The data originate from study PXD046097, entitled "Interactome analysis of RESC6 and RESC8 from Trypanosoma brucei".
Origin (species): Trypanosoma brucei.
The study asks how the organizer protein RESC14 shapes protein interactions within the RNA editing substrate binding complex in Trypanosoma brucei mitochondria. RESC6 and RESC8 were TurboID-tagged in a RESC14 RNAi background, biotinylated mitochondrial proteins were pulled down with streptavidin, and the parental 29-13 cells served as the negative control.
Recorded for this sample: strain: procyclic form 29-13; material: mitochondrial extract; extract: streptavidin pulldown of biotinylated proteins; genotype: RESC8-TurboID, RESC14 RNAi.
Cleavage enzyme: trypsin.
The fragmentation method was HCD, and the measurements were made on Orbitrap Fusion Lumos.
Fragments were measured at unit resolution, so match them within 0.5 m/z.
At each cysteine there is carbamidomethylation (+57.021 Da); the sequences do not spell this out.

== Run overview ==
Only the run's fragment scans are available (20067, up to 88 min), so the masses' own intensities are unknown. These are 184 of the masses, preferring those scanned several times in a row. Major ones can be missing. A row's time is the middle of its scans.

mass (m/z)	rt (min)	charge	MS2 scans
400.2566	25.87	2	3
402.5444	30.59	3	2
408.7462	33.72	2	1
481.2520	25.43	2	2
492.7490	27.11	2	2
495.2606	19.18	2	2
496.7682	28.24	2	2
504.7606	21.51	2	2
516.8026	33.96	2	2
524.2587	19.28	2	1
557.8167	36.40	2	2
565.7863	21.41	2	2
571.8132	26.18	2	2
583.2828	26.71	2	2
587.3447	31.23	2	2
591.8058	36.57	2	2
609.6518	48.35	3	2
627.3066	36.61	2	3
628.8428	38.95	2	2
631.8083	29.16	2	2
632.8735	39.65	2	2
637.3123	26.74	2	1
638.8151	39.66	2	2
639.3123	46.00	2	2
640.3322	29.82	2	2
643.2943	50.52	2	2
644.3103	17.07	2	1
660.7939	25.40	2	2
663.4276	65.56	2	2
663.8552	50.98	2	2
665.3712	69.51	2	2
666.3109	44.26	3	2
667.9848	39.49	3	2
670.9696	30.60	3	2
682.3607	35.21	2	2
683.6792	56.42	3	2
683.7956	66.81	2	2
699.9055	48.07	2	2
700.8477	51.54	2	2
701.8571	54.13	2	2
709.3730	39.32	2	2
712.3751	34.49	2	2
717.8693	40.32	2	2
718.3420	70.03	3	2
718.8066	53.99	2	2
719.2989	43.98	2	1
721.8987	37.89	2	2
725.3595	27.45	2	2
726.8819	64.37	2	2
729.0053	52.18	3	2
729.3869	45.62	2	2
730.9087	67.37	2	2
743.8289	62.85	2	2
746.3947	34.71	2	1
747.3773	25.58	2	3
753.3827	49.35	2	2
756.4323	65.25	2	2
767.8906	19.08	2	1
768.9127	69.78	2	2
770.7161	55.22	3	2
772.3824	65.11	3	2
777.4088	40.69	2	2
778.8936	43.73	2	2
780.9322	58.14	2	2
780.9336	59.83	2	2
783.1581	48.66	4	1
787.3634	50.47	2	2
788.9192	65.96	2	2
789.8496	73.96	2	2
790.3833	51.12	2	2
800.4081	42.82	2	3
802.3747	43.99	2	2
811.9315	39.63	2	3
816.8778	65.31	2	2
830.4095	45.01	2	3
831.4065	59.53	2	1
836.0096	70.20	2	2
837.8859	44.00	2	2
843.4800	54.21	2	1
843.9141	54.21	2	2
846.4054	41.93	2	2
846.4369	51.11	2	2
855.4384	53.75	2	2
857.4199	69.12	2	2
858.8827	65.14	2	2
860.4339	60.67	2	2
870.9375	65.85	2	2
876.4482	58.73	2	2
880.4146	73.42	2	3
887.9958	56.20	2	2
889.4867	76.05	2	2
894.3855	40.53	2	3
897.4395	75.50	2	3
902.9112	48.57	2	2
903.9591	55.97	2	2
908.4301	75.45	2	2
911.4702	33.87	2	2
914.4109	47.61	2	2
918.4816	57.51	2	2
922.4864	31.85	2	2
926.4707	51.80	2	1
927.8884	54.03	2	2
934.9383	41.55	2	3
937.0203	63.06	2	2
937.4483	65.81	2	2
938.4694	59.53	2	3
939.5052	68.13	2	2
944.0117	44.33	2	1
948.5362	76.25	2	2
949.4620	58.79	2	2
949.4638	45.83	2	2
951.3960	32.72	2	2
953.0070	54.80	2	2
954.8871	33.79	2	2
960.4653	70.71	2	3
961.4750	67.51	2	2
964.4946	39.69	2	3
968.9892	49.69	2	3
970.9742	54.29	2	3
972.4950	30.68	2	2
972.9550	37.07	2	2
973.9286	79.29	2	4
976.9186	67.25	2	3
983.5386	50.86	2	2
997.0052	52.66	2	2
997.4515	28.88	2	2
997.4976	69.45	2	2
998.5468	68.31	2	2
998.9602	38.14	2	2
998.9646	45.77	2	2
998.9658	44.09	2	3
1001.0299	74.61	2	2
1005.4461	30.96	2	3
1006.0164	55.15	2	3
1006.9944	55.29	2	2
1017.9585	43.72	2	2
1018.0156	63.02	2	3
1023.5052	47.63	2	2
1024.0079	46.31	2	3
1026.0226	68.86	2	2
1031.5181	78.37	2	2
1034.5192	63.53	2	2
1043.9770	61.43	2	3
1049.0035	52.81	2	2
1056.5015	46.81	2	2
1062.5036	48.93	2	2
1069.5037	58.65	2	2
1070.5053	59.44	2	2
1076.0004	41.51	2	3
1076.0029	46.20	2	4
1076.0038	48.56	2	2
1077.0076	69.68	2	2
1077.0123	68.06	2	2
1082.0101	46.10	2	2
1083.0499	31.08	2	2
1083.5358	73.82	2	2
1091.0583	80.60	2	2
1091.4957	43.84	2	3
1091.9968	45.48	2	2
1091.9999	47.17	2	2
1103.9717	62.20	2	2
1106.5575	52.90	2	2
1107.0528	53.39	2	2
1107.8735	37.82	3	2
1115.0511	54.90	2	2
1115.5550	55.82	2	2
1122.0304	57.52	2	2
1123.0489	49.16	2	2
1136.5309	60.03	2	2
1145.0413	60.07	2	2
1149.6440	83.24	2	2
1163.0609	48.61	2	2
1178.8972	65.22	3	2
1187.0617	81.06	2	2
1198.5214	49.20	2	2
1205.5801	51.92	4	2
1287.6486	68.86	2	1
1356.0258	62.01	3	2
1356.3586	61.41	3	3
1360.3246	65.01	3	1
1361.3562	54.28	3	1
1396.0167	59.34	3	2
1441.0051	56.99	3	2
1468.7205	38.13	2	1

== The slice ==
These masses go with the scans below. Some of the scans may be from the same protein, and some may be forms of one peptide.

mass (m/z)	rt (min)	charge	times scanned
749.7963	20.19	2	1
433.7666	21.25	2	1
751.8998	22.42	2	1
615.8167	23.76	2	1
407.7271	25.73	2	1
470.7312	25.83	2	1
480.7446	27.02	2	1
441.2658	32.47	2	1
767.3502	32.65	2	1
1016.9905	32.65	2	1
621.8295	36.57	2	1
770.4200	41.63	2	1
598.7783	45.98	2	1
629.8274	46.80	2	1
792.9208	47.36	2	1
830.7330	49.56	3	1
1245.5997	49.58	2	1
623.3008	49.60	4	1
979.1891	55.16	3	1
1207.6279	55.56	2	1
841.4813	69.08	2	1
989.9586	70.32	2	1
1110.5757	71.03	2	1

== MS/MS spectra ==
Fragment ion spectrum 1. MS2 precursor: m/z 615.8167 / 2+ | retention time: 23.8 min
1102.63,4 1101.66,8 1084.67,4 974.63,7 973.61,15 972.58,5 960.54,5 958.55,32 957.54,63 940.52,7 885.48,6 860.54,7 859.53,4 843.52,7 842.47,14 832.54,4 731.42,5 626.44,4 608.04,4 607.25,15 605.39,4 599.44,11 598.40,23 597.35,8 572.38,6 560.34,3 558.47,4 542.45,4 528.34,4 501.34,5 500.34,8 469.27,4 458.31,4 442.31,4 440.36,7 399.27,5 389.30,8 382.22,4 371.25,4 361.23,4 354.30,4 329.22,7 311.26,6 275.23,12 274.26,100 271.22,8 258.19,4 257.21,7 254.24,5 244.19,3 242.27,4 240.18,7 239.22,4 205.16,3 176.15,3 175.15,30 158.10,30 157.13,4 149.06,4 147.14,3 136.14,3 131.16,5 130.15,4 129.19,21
Peak labels: {"y2": 274.26, "b8": 957.54, "b8 iso1": 958.55, "y1-17": 158.10, "y1": 175.15, "a5": 598.40, "b7": 842.47, "y3": 389.30, "b2": 271.22, "b8-17": 940.52, "b7 iso1": 843.52, "y2-17": 257.21, "b3": 399.27, "b2-17": 254.24, "y8": 960.54, "b5": 626.44, "y1-18": 157.13, "b3-17": 382.22, "y5": 605.39, "y7": 832.54}
ID: NRQNITDDVR - 99%

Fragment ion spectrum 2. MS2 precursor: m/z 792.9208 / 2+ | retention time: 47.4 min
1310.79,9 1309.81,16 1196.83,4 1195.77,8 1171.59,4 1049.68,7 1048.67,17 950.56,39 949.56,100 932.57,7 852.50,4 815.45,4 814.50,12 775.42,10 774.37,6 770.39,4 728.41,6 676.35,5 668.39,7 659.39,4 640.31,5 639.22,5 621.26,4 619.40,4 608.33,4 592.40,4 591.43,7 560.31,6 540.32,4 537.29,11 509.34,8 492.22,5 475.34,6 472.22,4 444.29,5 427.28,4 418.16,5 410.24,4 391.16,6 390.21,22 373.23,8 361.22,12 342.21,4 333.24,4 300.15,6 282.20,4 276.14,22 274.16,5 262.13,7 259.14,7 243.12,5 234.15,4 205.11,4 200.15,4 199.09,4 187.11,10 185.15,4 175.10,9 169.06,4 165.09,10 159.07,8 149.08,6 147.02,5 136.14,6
Peak labels: {"y8": 949.56, "y8 iso1": 950.56, "b2": 276.14, "b3": 390.21, "y9": 1048.67, "y11": 1309.81, "b4": 537.29, "y11 iso1": 1310.79, "y1": 175.10, "b3-17": 373.23, "a4": 509.34, "y10": 1195.77, "b2-17": 259.14, "y8-17": 932.57, "y9 iso1": 1049.68, "y5": 668.39, "b3 iso1": 391.16, "y8(2+)": 475.34, "y2": 274.16, "y4": 540.32, "a5": 608.33, "y7": 852.50, "y10 iso1": 1196.83, "b5-17": 619.40}
ID: FQNFVPAIQHEVR - 99%

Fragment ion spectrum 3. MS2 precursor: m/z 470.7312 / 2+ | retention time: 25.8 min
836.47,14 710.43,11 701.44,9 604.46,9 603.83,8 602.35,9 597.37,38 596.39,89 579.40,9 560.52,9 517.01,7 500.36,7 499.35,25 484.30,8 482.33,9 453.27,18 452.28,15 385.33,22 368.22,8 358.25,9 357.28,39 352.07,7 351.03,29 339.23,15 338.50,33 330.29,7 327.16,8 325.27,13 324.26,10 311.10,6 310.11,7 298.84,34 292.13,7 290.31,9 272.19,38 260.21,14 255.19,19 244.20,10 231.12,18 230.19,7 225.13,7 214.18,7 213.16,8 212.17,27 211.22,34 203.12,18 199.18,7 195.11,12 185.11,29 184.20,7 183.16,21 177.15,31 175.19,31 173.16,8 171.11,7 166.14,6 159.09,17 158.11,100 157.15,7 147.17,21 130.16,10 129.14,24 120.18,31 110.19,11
Peak labels: {"y1-17": 158.11, "y5": 596.39, "y2": 272.19, "y5 iso1": 597.37, "y5(2+)": 298.84, "y1": 175.19, "y4": 499.35, "y3": 385.33, "y2-17": 255.19, "a2": 203.12, "b2": 231.12, "y6": 710.43, "y4-17": 482.33, "y5-17": 579.40, "y3-17": 368.22, "b3-18": 327.16, "y1-18": 157.15, "y4 iso1": 500.36}
ID: DDNPNLPR - 98%

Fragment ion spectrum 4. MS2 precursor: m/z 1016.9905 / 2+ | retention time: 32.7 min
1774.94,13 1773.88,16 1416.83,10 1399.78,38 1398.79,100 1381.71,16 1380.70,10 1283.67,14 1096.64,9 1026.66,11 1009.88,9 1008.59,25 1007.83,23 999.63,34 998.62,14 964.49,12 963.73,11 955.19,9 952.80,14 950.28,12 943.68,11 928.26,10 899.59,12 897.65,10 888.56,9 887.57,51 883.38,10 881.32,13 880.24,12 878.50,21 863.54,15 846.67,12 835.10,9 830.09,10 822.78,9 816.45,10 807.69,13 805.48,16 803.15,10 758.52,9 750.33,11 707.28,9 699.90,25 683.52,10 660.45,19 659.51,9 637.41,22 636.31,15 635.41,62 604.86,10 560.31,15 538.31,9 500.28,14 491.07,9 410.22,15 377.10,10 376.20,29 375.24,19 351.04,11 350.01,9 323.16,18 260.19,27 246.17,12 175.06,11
Peak labels: {"b11": 1398.79, "y5": 635.41, "b14(2+)": 887.57, "b11 iso1": 1399.78, "y2": 260.19, "b11(2+)": 699.90, "b5": 637.41, "y3": 375.24, "b14": 1773.88, "b11-17": 1381.71, "y5 iso1": 636.31, "b7": 863.54, "b10": 1283.67, "y15(2+)": 952.80, "b4": 500.28, "b14 iso1": 1774.94, "b8": 1026.66, "y6": 750.33, "b13(2+)": 830.09, "b11-18": 1380.70, "y12-18(2+)": 758.52, "y4": 538.31}
ID: EITRHPEYQEDPYDLK - 99%

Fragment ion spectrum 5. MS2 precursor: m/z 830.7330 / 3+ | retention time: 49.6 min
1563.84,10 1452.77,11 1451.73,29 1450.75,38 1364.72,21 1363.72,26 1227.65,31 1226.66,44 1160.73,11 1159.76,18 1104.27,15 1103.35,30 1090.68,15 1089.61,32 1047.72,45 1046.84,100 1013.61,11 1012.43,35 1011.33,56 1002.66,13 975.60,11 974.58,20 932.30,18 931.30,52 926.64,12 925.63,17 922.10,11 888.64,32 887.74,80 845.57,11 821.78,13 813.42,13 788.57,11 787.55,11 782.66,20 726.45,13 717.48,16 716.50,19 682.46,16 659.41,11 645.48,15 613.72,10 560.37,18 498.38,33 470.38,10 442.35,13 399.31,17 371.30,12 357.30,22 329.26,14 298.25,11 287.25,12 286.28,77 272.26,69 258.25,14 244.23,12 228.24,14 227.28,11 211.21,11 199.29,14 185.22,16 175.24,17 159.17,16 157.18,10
Peak labels: {"y18(2+)": 1046.84, "y15(2+)": 887.74, "b3": 286.28, "y2": 272.26, "y17(2+)": 1011.33, "y16(2+)": 931.30, "y10": 1226.66, "y12": 1450.75, "y4": 498.38, "y9": 1089.61, "y10 iso1": 1227.65, "y19(2+)": 1103.35, "y12 iso1": 1451.73, "y11": 1363.72, "y11 iso1": 1364.72, "y8": 974.58, "y13(2+)": 782.66, "y6": 716.50, "y20(2+)": 1159.76, "b4": 399.31, "y1": 175.24, "y11(2+)": 682.46, "y9 iso1": 1090.68, "y5": 645.48, "a3": 258.25, "a5": 442.35, "a4": 371.30, "y16-18(2+)": 922.10, "y7": 845.57, "y8 iso1": 975.60, "y1-18": 157.18, "y13": 1563.84, "b5": 470.38}
ID: GDIIACSPLLSHHDEEAFPEPR - 99%

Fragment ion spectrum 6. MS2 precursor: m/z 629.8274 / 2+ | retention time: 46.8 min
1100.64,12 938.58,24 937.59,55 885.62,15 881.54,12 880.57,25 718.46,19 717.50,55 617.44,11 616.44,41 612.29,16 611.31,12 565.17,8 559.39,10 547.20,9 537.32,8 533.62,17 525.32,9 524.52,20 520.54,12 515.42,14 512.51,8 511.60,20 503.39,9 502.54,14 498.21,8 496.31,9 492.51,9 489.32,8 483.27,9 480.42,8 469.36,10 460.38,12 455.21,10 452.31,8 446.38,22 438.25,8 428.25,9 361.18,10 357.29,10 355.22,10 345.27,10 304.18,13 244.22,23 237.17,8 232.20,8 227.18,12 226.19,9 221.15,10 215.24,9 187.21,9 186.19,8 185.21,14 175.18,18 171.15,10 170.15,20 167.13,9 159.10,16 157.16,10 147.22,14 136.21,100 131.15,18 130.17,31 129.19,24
Peak labels: {"immonium Y": 136.21, "y9": 937.59, "y7": 717.50, "y6": 616.44, "y8": 880.57, "y9 iso1": 938.58, "y4": 446.38, "y7 iso1": 718.46, "y1": 175.18, "b2": 159.10, "b3-18": 304.18, "y10": 1100.64, "y8 iso1": 881.54, "y6 iso1": 617.44, "y5": 559.39, "b4-18": 361.18, "y1-18": 157.16, "y9(2+)": 469.36, "y3": 345.27, "y2": 232.20}
ID: GTYGYTGLTLGR - 99%

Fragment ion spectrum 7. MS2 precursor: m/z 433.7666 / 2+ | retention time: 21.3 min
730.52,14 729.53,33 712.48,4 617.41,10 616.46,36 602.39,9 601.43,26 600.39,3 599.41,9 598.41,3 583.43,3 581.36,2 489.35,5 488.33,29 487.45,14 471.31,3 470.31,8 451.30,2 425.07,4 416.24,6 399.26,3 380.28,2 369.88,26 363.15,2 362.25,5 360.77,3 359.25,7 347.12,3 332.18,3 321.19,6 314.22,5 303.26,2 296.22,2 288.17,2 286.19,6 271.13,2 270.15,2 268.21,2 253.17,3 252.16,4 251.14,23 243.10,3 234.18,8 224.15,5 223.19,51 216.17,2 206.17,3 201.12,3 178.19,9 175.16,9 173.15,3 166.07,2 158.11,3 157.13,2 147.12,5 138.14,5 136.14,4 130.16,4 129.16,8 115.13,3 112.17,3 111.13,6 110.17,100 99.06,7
Peak labels: {"a2": 223.19, "y5": 616.46, "y6": 729.53, "b2": 251.14, "y4": 487.45, "y6 iso1": 730.52, "y5 iso1": 617.41, "y5-17": 599.41, "y1-18": 129.16, "b2-17": 234.18, "y4-17": 470.31, "y3": 416.24, "b3-18": 362.25, "y1": 147.12, "y6-17": 712.48, "y4-17 iso1": 471.31, "y5-18": 598.41, "y5-17 iso1": 600.39, "y2": 303.26, "b4": 451.30, "b3": 380.28}
ID: HLEALRK - 98%

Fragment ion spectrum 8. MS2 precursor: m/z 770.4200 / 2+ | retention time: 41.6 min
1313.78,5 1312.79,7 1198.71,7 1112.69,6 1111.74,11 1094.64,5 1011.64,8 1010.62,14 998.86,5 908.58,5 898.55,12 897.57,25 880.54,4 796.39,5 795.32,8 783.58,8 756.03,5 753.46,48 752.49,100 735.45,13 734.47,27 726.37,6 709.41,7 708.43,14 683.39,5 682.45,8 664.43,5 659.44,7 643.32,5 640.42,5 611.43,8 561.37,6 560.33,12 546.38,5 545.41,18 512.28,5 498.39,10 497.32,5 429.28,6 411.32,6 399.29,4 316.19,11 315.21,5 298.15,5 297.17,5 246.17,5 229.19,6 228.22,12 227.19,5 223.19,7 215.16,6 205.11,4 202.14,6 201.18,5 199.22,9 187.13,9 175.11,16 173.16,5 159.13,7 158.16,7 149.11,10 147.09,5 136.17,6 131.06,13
Peak labels: {"y8": 897.57, "y1": 175.11, "y9": 1010.62, "b2": 228.22, "y8 iso1": 898.55, "y10": 1111.74, "y4": 498.39, "y5": 611.43, "y7": 783.58, "y9 iso1": 1011.64, "y6": 682.45, "y12": 1312.79, "y11": 1198.71, "y1-17": 158.16, "b4": 429.28, "y10-17": 1094.64, "y12 iso1": 1313.78, "b5-18": 512.28, "b6": 643.32, "y6-18": 664.43, "y8-17": 880.54}
ID: INNSTINTALSHVR - 99%

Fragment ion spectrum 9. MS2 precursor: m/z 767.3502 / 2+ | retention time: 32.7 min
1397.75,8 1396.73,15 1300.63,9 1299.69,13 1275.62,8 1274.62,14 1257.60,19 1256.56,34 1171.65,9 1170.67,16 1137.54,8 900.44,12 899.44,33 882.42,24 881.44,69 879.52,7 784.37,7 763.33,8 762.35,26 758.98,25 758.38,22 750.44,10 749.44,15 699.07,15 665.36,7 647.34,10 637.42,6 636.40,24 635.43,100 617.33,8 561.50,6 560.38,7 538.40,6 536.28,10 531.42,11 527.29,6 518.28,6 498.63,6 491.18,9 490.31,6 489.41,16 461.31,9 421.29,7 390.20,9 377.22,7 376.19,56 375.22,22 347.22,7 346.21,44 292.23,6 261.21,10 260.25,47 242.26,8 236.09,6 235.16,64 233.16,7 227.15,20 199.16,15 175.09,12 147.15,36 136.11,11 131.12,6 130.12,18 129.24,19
Relative to scan 4, this peptide measures about 499.28 Da lighter. Shared peaks include scan 4's y2, y3, y4, y5 and y6. Shifted by that mass: scan 4's b8 to 527.29 (b4 here), b10 to 784.37 (b6 here), b11 to 899.44 (b7 here), b14 to 1274.62 (b10 here).
Peak labels: {"y5": 635.43, "b7-18": 881.44, "b2": 235.16, "y6(2+)": 376.19, "y2": 260.25, "b3-18": 346.21, "y1": 147.15, "b10-18": 1256.56, "b7": 899.44, "y5 iso1": 636.40, "precursor-18(2+)": 758.38, "y3": 375.22, "y1-18": 129.24, "b10-18 iso1": 1257.60, "y9": 1170.67, "y11(2+)": 699.07, "y11": 1396.73, "b10": 1274.62, "y10": 1299.69, "b7 iso1": 900.44, "immonium Y": 136.11, "y6": 750.44, "y9 iso1": 1171.65, "y10 iso1": 1300.63, "y11 iso1": 1397.75, "b10 iso1": 1275.62, "y2-18": 242.26, "y5-18": 617.33, "y7": 879.52, "b6": 784.37, "y4": 538.40, "b4": 527.29}
ID: HPEYQEDPYDLK - 99%

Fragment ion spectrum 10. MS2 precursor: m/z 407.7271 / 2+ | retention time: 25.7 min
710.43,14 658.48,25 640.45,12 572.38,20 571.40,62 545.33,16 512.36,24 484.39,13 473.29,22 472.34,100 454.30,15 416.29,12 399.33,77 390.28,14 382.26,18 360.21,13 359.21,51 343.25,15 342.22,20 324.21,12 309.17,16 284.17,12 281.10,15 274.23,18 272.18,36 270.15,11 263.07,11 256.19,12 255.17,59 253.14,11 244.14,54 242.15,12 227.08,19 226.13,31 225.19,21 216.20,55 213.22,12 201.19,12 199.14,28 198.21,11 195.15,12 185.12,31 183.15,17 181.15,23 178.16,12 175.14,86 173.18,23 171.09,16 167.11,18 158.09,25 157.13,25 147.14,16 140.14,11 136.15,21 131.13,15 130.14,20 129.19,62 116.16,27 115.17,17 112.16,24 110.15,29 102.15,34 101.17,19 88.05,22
Peak labels: {"y4": 472.34, "y1": 175.14, "y5": 571.40, "y2-17": 255.17, "a2": 216.20, "b2": 244.14, "y3": 359.21, "y2": 272.18, "b2-18": 226.13, "y1-18": 157.13, "y4 iso1": 473.29, "y5 iso1": 572.38, "y4-18": 454.30, "y3 iso1": 360.21, "b6": 640.45}
ID: NEVLSPR - 99%

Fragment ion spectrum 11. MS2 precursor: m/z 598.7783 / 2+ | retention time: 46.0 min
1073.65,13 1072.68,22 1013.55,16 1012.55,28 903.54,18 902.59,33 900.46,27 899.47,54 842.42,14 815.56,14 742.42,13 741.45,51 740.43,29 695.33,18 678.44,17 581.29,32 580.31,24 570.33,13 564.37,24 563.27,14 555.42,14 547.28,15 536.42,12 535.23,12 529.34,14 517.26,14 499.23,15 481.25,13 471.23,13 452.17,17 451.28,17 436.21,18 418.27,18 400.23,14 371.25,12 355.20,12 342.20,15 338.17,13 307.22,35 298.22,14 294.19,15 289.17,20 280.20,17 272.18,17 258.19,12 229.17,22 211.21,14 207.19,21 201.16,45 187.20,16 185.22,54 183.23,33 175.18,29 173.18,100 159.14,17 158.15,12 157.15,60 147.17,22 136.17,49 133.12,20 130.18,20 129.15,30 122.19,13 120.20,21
Peak labels: {"a2": 157.15, "y7": 899.47, "b2": 185.22, "y2": 307.22, "y1-18": 129.15, "y8": 1012.55, "y7 iso1": 900.46, "y4": 564.37, "y1": 147.17, "immonium F": 120.20, "y2-18": 289.17, "y3": 436.21, "y3-18": 418.27, "y5": 695.33, "b3-18": 280.20, "y8 iso1": 1013.55, "y4-17": 547.28, "y9(2+)": 555.42, "b3": 298.22, "y6": 842.42, "b4": 355.20}
ID: SPLGFMQECK - 99%

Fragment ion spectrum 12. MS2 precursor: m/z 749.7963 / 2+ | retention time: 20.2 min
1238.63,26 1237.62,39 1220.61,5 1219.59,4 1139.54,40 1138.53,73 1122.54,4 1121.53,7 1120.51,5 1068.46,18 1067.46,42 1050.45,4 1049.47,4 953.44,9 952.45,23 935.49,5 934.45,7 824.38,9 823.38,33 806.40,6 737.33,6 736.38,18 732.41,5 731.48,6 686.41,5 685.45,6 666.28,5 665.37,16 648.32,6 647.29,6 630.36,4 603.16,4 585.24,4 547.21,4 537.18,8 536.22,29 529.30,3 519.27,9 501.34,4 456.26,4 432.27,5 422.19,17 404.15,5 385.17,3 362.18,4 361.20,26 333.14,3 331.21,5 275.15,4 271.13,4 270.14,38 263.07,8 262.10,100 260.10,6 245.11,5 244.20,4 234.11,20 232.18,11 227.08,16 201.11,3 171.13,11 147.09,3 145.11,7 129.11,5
Peak labels: {"b2 or y2": 262.10, "y10": 1138.53, "y9": 1067.46, "y10 iso1": 1139.54, "y11": 1237.62, "y7": 823.38, "y4": 536.22, "b3": 361.20, "y11 iso1": 1238.63, "y8": 952.45, "a2": 234.11, "y9 iso1": 1068.46, "y6": 736.38, "y3": 422.19, "y5": 665.37, "a5 or y4-17": 519.27, "y7 iso1": 824.38, "y8 iso1": 953.44, "y4 iso1": 537.18, "y10-17": 1121.53, "y8-18": 934.45, "y5-18": 647.29, "y6 iso1": 737.33, "y10-18": 1120.51, "y1-18": 129.11, "y5 iso1": 666.28, "b4": 432.27, "y9-17": 1050.45, "b5": 547.21, "b3 iso1": 362.18, "y10-17 iso1": 1122.54, "b5-18": 529.30, "y1": 147.09, "a3": 333.14}
ID: TCVADESAENCDK - 99%

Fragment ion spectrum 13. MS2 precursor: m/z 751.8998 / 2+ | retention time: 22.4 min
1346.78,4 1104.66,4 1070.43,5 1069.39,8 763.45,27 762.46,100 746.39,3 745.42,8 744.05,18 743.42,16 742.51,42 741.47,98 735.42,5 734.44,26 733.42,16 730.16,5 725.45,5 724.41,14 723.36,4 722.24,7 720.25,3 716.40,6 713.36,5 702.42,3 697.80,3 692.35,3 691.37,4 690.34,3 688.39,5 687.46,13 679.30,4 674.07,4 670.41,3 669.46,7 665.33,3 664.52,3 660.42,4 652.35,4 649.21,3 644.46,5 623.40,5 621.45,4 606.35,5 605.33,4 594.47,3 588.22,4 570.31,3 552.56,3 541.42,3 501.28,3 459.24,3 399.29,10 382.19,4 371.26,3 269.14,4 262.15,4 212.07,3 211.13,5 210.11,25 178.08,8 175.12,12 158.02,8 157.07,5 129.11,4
Peak labels: {"y6": 762.46, "b7": 741.47, "b7 iso1": 742.51, "y6 iso1": 763.45, "b7-17": 724.41, "y1": 175.12, "y3": 399.29, "y6-17": 745.42, "y1-17": 158.02, "y1-18": 157.07, "b7-17 iso1": 725.45, "y2": 262.15, "y12": 1346.78, "b10": 1104.66, "a1": 129.11, "y12(2+)": 674.07, "b5-17": 552.56, "y5": 665.33, "a5": 541.42, "y6-17 iso1": 746.39}
ID: RVTIVGDPHEHSR - 99%

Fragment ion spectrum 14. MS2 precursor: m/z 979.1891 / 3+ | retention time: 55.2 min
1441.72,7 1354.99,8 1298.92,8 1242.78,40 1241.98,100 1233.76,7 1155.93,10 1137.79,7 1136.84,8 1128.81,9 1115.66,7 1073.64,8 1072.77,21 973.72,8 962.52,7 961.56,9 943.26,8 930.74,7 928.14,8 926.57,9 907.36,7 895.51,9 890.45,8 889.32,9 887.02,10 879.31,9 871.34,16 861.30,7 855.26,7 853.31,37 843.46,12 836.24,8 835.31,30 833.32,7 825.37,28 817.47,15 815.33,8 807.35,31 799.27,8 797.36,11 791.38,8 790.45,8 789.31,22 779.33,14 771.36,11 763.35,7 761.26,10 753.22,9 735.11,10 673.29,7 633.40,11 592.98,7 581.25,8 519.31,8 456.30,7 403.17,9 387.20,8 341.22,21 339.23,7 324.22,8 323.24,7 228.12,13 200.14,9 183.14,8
Peak labels: {"y24(2+)": 1241.98, "y7": 807.35, "y7-18": 789.31, "b3": 341.22, "y21(2+)": 1072.77, "b2": 228.12, "y17(2+)": 887.02, "a2": 200.14, "y22(2+)": 1136.84, "y26(2+)": 1354.99, "b3-17": 324.22, "b3-18": 323.24}
ID: QVLLPLQGNISPSAESPRPGSLMTTEGR - 75% or something unlisted - 25%

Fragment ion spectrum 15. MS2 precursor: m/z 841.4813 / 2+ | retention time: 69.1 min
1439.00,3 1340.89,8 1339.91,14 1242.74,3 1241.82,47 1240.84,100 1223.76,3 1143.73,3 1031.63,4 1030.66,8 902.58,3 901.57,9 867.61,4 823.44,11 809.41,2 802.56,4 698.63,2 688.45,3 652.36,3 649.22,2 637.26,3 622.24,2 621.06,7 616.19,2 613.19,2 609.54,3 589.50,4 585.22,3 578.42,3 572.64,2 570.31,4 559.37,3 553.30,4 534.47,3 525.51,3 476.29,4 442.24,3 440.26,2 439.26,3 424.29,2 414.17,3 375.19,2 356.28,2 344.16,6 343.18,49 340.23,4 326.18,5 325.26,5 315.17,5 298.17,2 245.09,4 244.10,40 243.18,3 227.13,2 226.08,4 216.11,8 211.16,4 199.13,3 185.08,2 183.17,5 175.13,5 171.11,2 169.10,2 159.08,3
Peak labels: {"y11": 1240.84, "b3": 343.18, "y11 iso1": 1241.82, "b2": 244.10, "y12": 1339.91, "y8": 901.57, "y9": 1030.66, "a2": 216.11, "y12 iso1": 1340.89, "y11(2+)": 621.06, "a3": 315.17, "b3-18": 325.26, "y1": 175.13, "y5": 589.50, "y9 iso1": 1031.63, "y7": 802.56, "b2-18": 226.08, "y4": 476.29, "y13": 1439.00, "b4": 442.24, "y11-17": 1223.76, "y10": 1143.73, "y8 iso1": 902.58, "y6": 688.45, "b6": 652.36, "a4": 414.17, "b4-18": 424.29, "y3": 375.19}
ID: NEVVPIEVNVLTSLR - 99%

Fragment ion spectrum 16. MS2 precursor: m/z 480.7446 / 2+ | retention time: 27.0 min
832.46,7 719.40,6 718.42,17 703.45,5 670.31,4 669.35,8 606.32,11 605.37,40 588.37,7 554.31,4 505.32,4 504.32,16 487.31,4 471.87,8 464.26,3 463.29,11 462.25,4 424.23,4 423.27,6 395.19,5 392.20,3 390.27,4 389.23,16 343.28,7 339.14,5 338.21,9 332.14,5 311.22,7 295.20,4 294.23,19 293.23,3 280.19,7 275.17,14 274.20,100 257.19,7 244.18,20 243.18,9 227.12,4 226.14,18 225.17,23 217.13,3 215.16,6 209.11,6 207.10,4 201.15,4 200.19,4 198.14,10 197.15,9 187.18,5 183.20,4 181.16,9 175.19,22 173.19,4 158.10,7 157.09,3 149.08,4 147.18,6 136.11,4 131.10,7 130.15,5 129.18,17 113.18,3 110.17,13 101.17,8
Relative to scan 1, the neutral mass is about 270.14 Da lighter. Shared peaks include scan 1's y1, y2, y3, y5 and y7.
Peak labels: {"y2": 274.20, "y5": 605.37, "b2-18": 225.17, "y1": 175.19, "y5-18(2+)": 294.23, "y6": 718.42, "y4": 504.32, "y3": 389.23, "y5 iso1": 606.32, "b2": 243.18, "b3-18": 338.21, "a1": 101.17, "b6-18": 669.35, "y2-17": 257.19, "y5-17": 588.37, "y7": 832.46, "y6 iso1": 719.40, "a2": 215.16, "y4-17": 487.31, "b5-18": 554.31, "y3 iso1": 390.27, "y4 iso1": 505.32}
ID: QNITDDVR - 99%

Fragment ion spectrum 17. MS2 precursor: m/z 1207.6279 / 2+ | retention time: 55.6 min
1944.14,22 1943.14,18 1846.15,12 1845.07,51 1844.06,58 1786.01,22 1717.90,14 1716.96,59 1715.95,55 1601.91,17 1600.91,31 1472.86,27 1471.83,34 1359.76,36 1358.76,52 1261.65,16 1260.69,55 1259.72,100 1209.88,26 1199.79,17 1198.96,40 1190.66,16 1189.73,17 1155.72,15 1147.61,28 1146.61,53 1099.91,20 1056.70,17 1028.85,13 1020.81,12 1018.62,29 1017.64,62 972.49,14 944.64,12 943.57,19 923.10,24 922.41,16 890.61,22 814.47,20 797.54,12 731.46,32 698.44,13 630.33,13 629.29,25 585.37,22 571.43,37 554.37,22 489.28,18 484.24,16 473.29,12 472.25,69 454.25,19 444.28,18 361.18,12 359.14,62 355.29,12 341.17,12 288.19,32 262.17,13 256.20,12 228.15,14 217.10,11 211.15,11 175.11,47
Peak labels: {"y11": 1259.72, "b5": 472.25, "y9": 1017.64, "b4": 359.14, "y15 iso1": 1716.96, "y16": 1844.06, "y15": 1715.95, "y11 iso1": 1260.69, "y10": 1146.61, "y12": 1358.76, "y16 iso1": 1845.07, "y1": 175.11, "precursor-18(2+)": 1198.96, "b6": 571.43, "y12 iso1": 1359.76, "y13": 1471.83, "y6": 731.46, "b3": 288.19, "y14": 1600.91, "y9 iso1": 1018.62, "y10 iso1": 1147.61, "y13 iso1": 1472.86, "b6-17": 554.37, "y17 iso1": 1944.14, "y20(2+)": 1099.91, "b8": 814.47, "b5-18": 454.25, "b9": 943.57, "a5": 444.28, "y4": 489.28, "y17": 1943.14, "b10": 1056.70, "y14 iso1": 1601.91, "b11": 1155.72, "y18(2+)": 1028.85, "y2": 262.17, "y3": 361.18, "b4-18": 341.17, "b9 iso1": 944.64, "b8-17": 797.54, "b5 iso1": 473.29, "b2": 217.10}
ID: TDAALVKDELVLEGNDLEQVSR - 99%

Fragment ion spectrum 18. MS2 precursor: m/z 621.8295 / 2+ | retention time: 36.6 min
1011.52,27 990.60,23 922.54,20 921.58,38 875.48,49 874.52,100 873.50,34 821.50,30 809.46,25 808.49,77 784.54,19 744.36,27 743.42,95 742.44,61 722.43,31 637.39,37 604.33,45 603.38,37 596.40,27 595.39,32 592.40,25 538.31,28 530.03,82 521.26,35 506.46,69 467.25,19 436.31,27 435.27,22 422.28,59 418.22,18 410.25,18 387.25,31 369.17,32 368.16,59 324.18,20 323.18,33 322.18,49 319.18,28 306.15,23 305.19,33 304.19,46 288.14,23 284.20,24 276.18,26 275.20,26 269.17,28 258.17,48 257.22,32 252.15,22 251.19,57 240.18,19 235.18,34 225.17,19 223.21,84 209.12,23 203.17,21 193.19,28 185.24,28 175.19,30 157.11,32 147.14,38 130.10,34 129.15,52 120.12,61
Peak labels: {"y9(2+)": 530.03, "y7": 808.49, "immonium F": 120.12, "y3": 422.28, "y1-18": 129.15, "b3": 322.18, "b3-18": 304.19, "y1": 147.14, "y8": 921.58, "y4": 521.26, "a2": 157.11, "y2-18": 257.22, "b7": 722.43, "b8": 821.50, "b2": 185.24, "y2": 275.20, "y5": 592.40, "y7 iso1": 809.46, "b4": 435.27, "y8 iso1": 922.54, "b4-17": 418.22}
ID: SPHITDAVFQK - 99%

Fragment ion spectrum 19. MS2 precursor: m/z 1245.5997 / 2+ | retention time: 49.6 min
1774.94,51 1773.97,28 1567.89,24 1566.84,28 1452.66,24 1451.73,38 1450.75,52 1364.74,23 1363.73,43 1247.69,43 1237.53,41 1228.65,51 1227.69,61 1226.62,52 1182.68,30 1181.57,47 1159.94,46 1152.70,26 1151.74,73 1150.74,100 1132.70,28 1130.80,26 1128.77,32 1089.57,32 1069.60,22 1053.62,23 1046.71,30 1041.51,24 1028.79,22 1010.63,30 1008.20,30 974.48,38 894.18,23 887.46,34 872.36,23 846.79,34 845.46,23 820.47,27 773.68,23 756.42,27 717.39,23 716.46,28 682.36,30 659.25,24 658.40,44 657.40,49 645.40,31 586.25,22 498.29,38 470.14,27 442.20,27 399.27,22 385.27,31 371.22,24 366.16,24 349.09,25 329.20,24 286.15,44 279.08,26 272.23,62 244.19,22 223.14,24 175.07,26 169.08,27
Same neutral mass as scan 5, at another charge and at about the same time. Recurring here: that scan's y9, y10, y11, y11(2+), y12, y15(2+), y18(2+) and y20(2+).
Peak labels: {"y2": 272.23, "y10": 1226.62, "y12": 1450.75, "b16": 1774.94, "y20(2+)": 1159.94, "b3": 286.15, "y11": 1363.73, "y12 iso1": 1451.73, "y4": 498.29, "y8": 974.48, "y15(2+)": 887.46, "y9": 1089.57, "y5": 645.40, "y11(2+)": 682.36, "y18(2+)": 1046.71, "y6": 716.46, "y15": 1773.97, "y1": 175.07, "a4": 371.22, "y11 iso1": 1364.74, "y7": 845.46, "b7": 717.39, "b4": 399.27}
ID: GDIIACSPLLSHHDEEAFPEPR - 99%

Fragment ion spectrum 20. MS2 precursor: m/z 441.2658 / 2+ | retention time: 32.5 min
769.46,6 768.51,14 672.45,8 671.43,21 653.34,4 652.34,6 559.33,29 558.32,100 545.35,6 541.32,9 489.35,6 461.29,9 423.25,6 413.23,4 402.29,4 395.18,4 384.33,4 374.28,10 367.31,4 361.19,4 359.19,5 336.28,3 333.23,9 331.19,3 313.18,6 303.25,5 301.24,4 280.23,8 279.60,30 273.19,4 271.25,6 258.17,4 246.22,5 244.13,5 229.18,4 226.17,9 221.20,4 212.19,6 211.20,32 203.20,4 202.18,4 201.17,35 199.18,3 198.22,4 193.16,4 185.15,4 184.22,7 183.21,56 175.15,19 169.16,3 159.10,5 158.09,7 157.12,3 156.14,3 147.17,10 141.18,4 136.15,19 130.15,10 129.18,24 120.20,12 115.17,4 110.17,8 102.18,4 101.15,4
Peak labels: {"y5": 558.32, "a2": 183.21, "b2": 211.20, "y5(2+)": 279.60, "y5 iso1": 559.33, "y6": 671.43, "y1": 175.15, "y7": 768.51, "y4": 461.29, "y3": 333.23, "y5-17": 541.32, "y6 iso1": 672.45, "y1-17": 158.09, "y7 iso1": 769.46, "y2": 246.22, "b2-18": 193.16, "y2-17": 229.18, "y6(2+)": 336.28}
ID: LPLPQSAR - 99%

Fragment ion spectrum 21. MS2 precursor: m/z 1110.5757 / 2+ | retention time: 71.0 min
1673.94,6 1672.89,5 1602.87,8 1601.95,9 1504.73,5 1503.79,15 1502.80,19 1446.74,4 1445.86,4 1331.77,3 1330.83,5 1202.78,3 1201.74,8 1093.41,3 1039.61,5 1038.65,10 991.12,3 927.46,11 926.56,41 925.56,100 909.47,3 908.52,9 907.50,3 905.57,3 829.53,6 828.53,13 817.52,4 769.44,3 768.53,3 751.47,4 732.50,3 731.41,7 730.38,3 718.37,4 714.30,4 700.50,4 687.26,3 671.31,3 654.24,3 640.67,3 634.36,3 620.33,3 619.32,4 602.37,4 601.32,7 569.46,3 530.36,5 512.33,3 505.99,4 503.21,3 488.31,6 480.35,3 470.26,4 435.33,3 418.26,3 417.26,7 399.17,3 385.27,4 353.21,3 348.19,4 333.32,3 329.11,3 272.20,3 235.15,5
Peak labels: {"y9": 925.56, "y9 iso1": 926.56, "y14": 1502.80, "y14 iso1": 1503.79, "y8": 828.53, "y10": 1038.65, "y9-17": 908.52, "y15": 1601.95, "y11": 1201.74, "y15 iso1": 1602.87, "y7": 731.41, "b4-18": 417.26, "y16 iso1": 1673.94, "y8 iso1": 829.53, "y12": 1330.83, "y16": 1672.89, "y10 iso1": 1039.61, "b5-18": 530.36, "b2": 235.15, "b6": 619.32, "b3": 348.19, "y13": 1445.86, "b7": 718.37, "y13 iso1": 1446.74, "b7-18": 700.50, "y7 iso1": 732.50, "y11 iso1": 1202.78, "y9-17 iso1": 909.47, "y12 iso1": 1331.77, "y6": 634.36, "y9-18": 907.50, "b4": 435.33, "y4": 480.35}
ID: SFISLAVGDEYLPPPPGGTFR - 99%

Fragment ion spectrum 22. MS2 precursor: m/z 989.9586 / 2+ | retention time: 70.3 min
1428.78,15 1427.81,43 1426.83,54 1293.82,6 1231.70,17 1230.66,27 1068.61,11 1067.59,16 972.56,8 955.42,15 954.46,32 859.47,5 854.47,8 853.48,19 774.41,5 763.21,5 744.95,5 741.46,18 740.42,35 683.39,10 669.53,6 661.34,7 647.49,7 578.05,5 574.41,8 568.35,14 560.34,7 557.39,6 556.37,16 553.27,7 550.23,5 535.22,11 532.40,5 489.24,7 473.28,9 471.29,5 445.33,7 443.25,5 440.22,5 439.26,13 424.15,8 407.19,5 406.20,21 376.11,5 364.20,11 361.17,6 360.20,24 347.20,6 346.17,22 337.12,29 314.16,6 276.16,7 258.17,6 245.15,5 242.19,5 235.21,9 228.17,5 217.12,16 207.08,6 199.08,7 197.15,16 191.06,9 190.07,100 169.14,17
Peak labels: {"b1": 190.07, "y12": 1426.83, "y12 iso1": 1427.81, "y6": 740.42, "y8": 954.46, "b2": 337.12, "y10": 1230.66, "b3-18": 406.20, "y7": 853.48, "y6 iso1": 741.46, "y10 iso1": 1231.70, "y9": 1067.59, "y8 iso1": 955.42, "y4": 568.35, "y3": 439.26, "b4-18": 535.22, "y9 iso1": 1068.61, "y5": 683.39, "b3": 424.15, "y7 iso1": 854.47, "b4": 553.27, "y2": 276.16, "y2-18": 258.17, "y4-18": 550.23, "y3 iso1": 440.22}
ID: [+42.0106]-M[+15.9949]FSEPVYLTIGDEYEK - 99%

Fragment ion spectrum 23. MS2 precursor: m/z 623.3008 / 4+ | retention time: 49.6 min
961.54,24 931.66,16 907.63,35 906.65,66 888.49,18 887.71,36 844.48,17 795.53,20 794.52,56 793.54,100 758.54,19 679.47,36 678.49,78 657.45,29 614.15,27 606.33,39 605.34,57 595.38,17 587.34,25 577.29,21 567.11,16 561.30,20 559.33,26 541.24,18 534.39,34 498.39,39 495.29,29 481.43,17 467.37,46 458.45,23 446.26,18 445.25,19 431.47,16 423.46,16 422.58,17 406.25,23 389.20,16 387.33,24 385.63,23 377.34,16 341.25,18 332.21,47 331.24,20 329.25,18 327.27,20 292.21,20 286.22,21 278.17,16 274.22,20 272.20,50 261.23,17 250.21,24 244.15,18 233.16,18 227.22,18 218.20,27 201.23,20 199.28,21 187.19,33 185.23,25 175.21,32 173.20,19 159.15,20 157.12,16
Same neutral mass as scan 5, at another charge and at about the same time. Shared peaks include scan 5's b3, y1, y2, y4 and y15(2+).
Peak labels: {"y2": 272.20, "y4": 498.39, "y15(2+)": 887.71, "y1": 175.21, "b3": 286.22, "y3(2+)": 201.23, "b2": 173.20, "y1-18": 157.12}
ID: GDIIACSPLLSHHDEEAFPEPR - 99%

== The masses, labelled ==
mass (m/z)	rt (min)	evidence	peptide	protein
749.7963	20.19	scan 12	TCVADESAENCDK	ALB of Homo sapiens, a contaminant
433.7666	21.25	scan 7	HLEALRK	Lanosterol 14-alpha-demethylase (Q385E8)
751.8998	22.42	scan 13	RVTIVGDPHEHSR	Lanosterol 14-alpha-demethylase (Q385E8)
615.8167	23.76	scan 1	NRQNITDDVR	Mitochondrial intermediate peptidase, putative (Q389Z4)
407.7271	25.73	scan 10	NEVLSPR	Lanosterol 14-alpha-demethylase (Q385E8)
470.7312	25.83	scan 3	DDNPNLPR	ALB of Homo sapiens, a contaminant
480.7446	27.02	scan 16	QNITDDVR	Mitochondrial intermediate peptidase, putative (Q389Z4)
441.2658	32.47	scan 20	LPLPQSAR	Lanosterol 14-alpha-demethylase (Q385E8)
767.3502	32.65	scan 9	HPEYQEDPYDLK	Cilia-and flagella-associated protein 96 (Q382W0)
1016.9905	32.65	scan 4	EITRHPEYQEDPYDLK	Cilia-and flagella-associated protein 96 (Q382W0)
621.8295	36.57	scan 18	SPHITDAVFQK	Cilia-and flagella-associated protein 96 (Q382W0)
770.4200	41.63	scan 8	INNSTINTALSHVR	60S ribosomal protein L9, putative (Q38CD0)
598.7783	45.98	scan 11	SPLGFMQECK	Lanosterol 14-alpha-demethylase (Q385E8)
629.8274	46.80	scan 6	GTYGYTGLTLGR	Cilia-and flagella-associated protein 96 (Q382W0)
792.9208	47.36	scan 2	FQNFVPAIQHEVR	Lanosterol 14-alpha-demethylase (Q385E8)
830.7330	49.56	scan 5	GDIIACSPLLSHHDEEAFPEPR	Lanosterol 14-alpha-demethylase (Q385E8)
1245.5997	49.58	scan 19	GDIIACSPLLSHHDEEAFPEPR	Lanosterol 14-alpha-demethylase (Q385E8)
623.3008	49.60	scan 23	GDIIACSPLLSHHDEEAFPEPR	Lanosterol 14-alpha-demethylase (Q385E8)
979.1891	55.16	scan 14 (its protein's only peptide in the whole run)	QVLLPLQGNISPSAESPRPGSLMTTEGR (uncertain)	Tb07.8P12.300, if the peptide is right (rests on one peptide)
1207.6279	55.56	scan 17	TDAALVKDELVLEGNDLEQVSR	60S ribosomal protein L9, putative (Q38CD0)
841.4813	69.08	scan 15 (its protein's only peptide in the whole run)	NEVVPIEVNVLTSLR	Tb08.26N11.400 (rests on one peptide)
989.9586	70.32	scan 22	[+42.0106]-M[+15.9949]FSEPVYLTIGDEYEK	Cilia-and flagella-associated protein 96 (Q382W0)
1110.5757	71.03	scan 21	SFISLAVGDEYLPPPPGGTFR	Cilia-and flagella-associated protein 96 (Q382W0)

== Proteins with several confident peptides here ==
- Scans 1 and 16: 2 peptides of Mitochondrial intermediate peptidase, putative (Tb10.6k15.0490, Q389Z4). These scans cover residues 285-294 of its 675 residues.
- Scans 2, 5, 7, 10, 11, 13, 19, 20 and 23: 7 peptides of Lanosterol 14-alpha-demethylase (Tb11.02.4080, Q385E8). These scans cover residues 51-60, 76-88, 94-100, 139-151, 221-228, 315-321 and 377-398 of its 481 residues.
- Scans 3 and 12: 2 peptides of Albumin (ALB, P02768, Homo sapiens), a common contaminant. These scans cover residues 76-88 and 131-138 of its 609 residues.
- Scans 4, 6, 9, 18, 21 and 22: 6 peptides of Cilia-and flagella-associated protein 96 (Tb11.01.4030, Q382W0). These scans cover residues 1-16, 36-67, 143-154 and 235-250 of its 291 residues.
- Scans 8 and 17: 2 peptides of 60S ribosomal protein L9, putative (Tb10.70.7010, Q38CD0). These scans cover residues 63-76 and 133-154 of its 189 residues.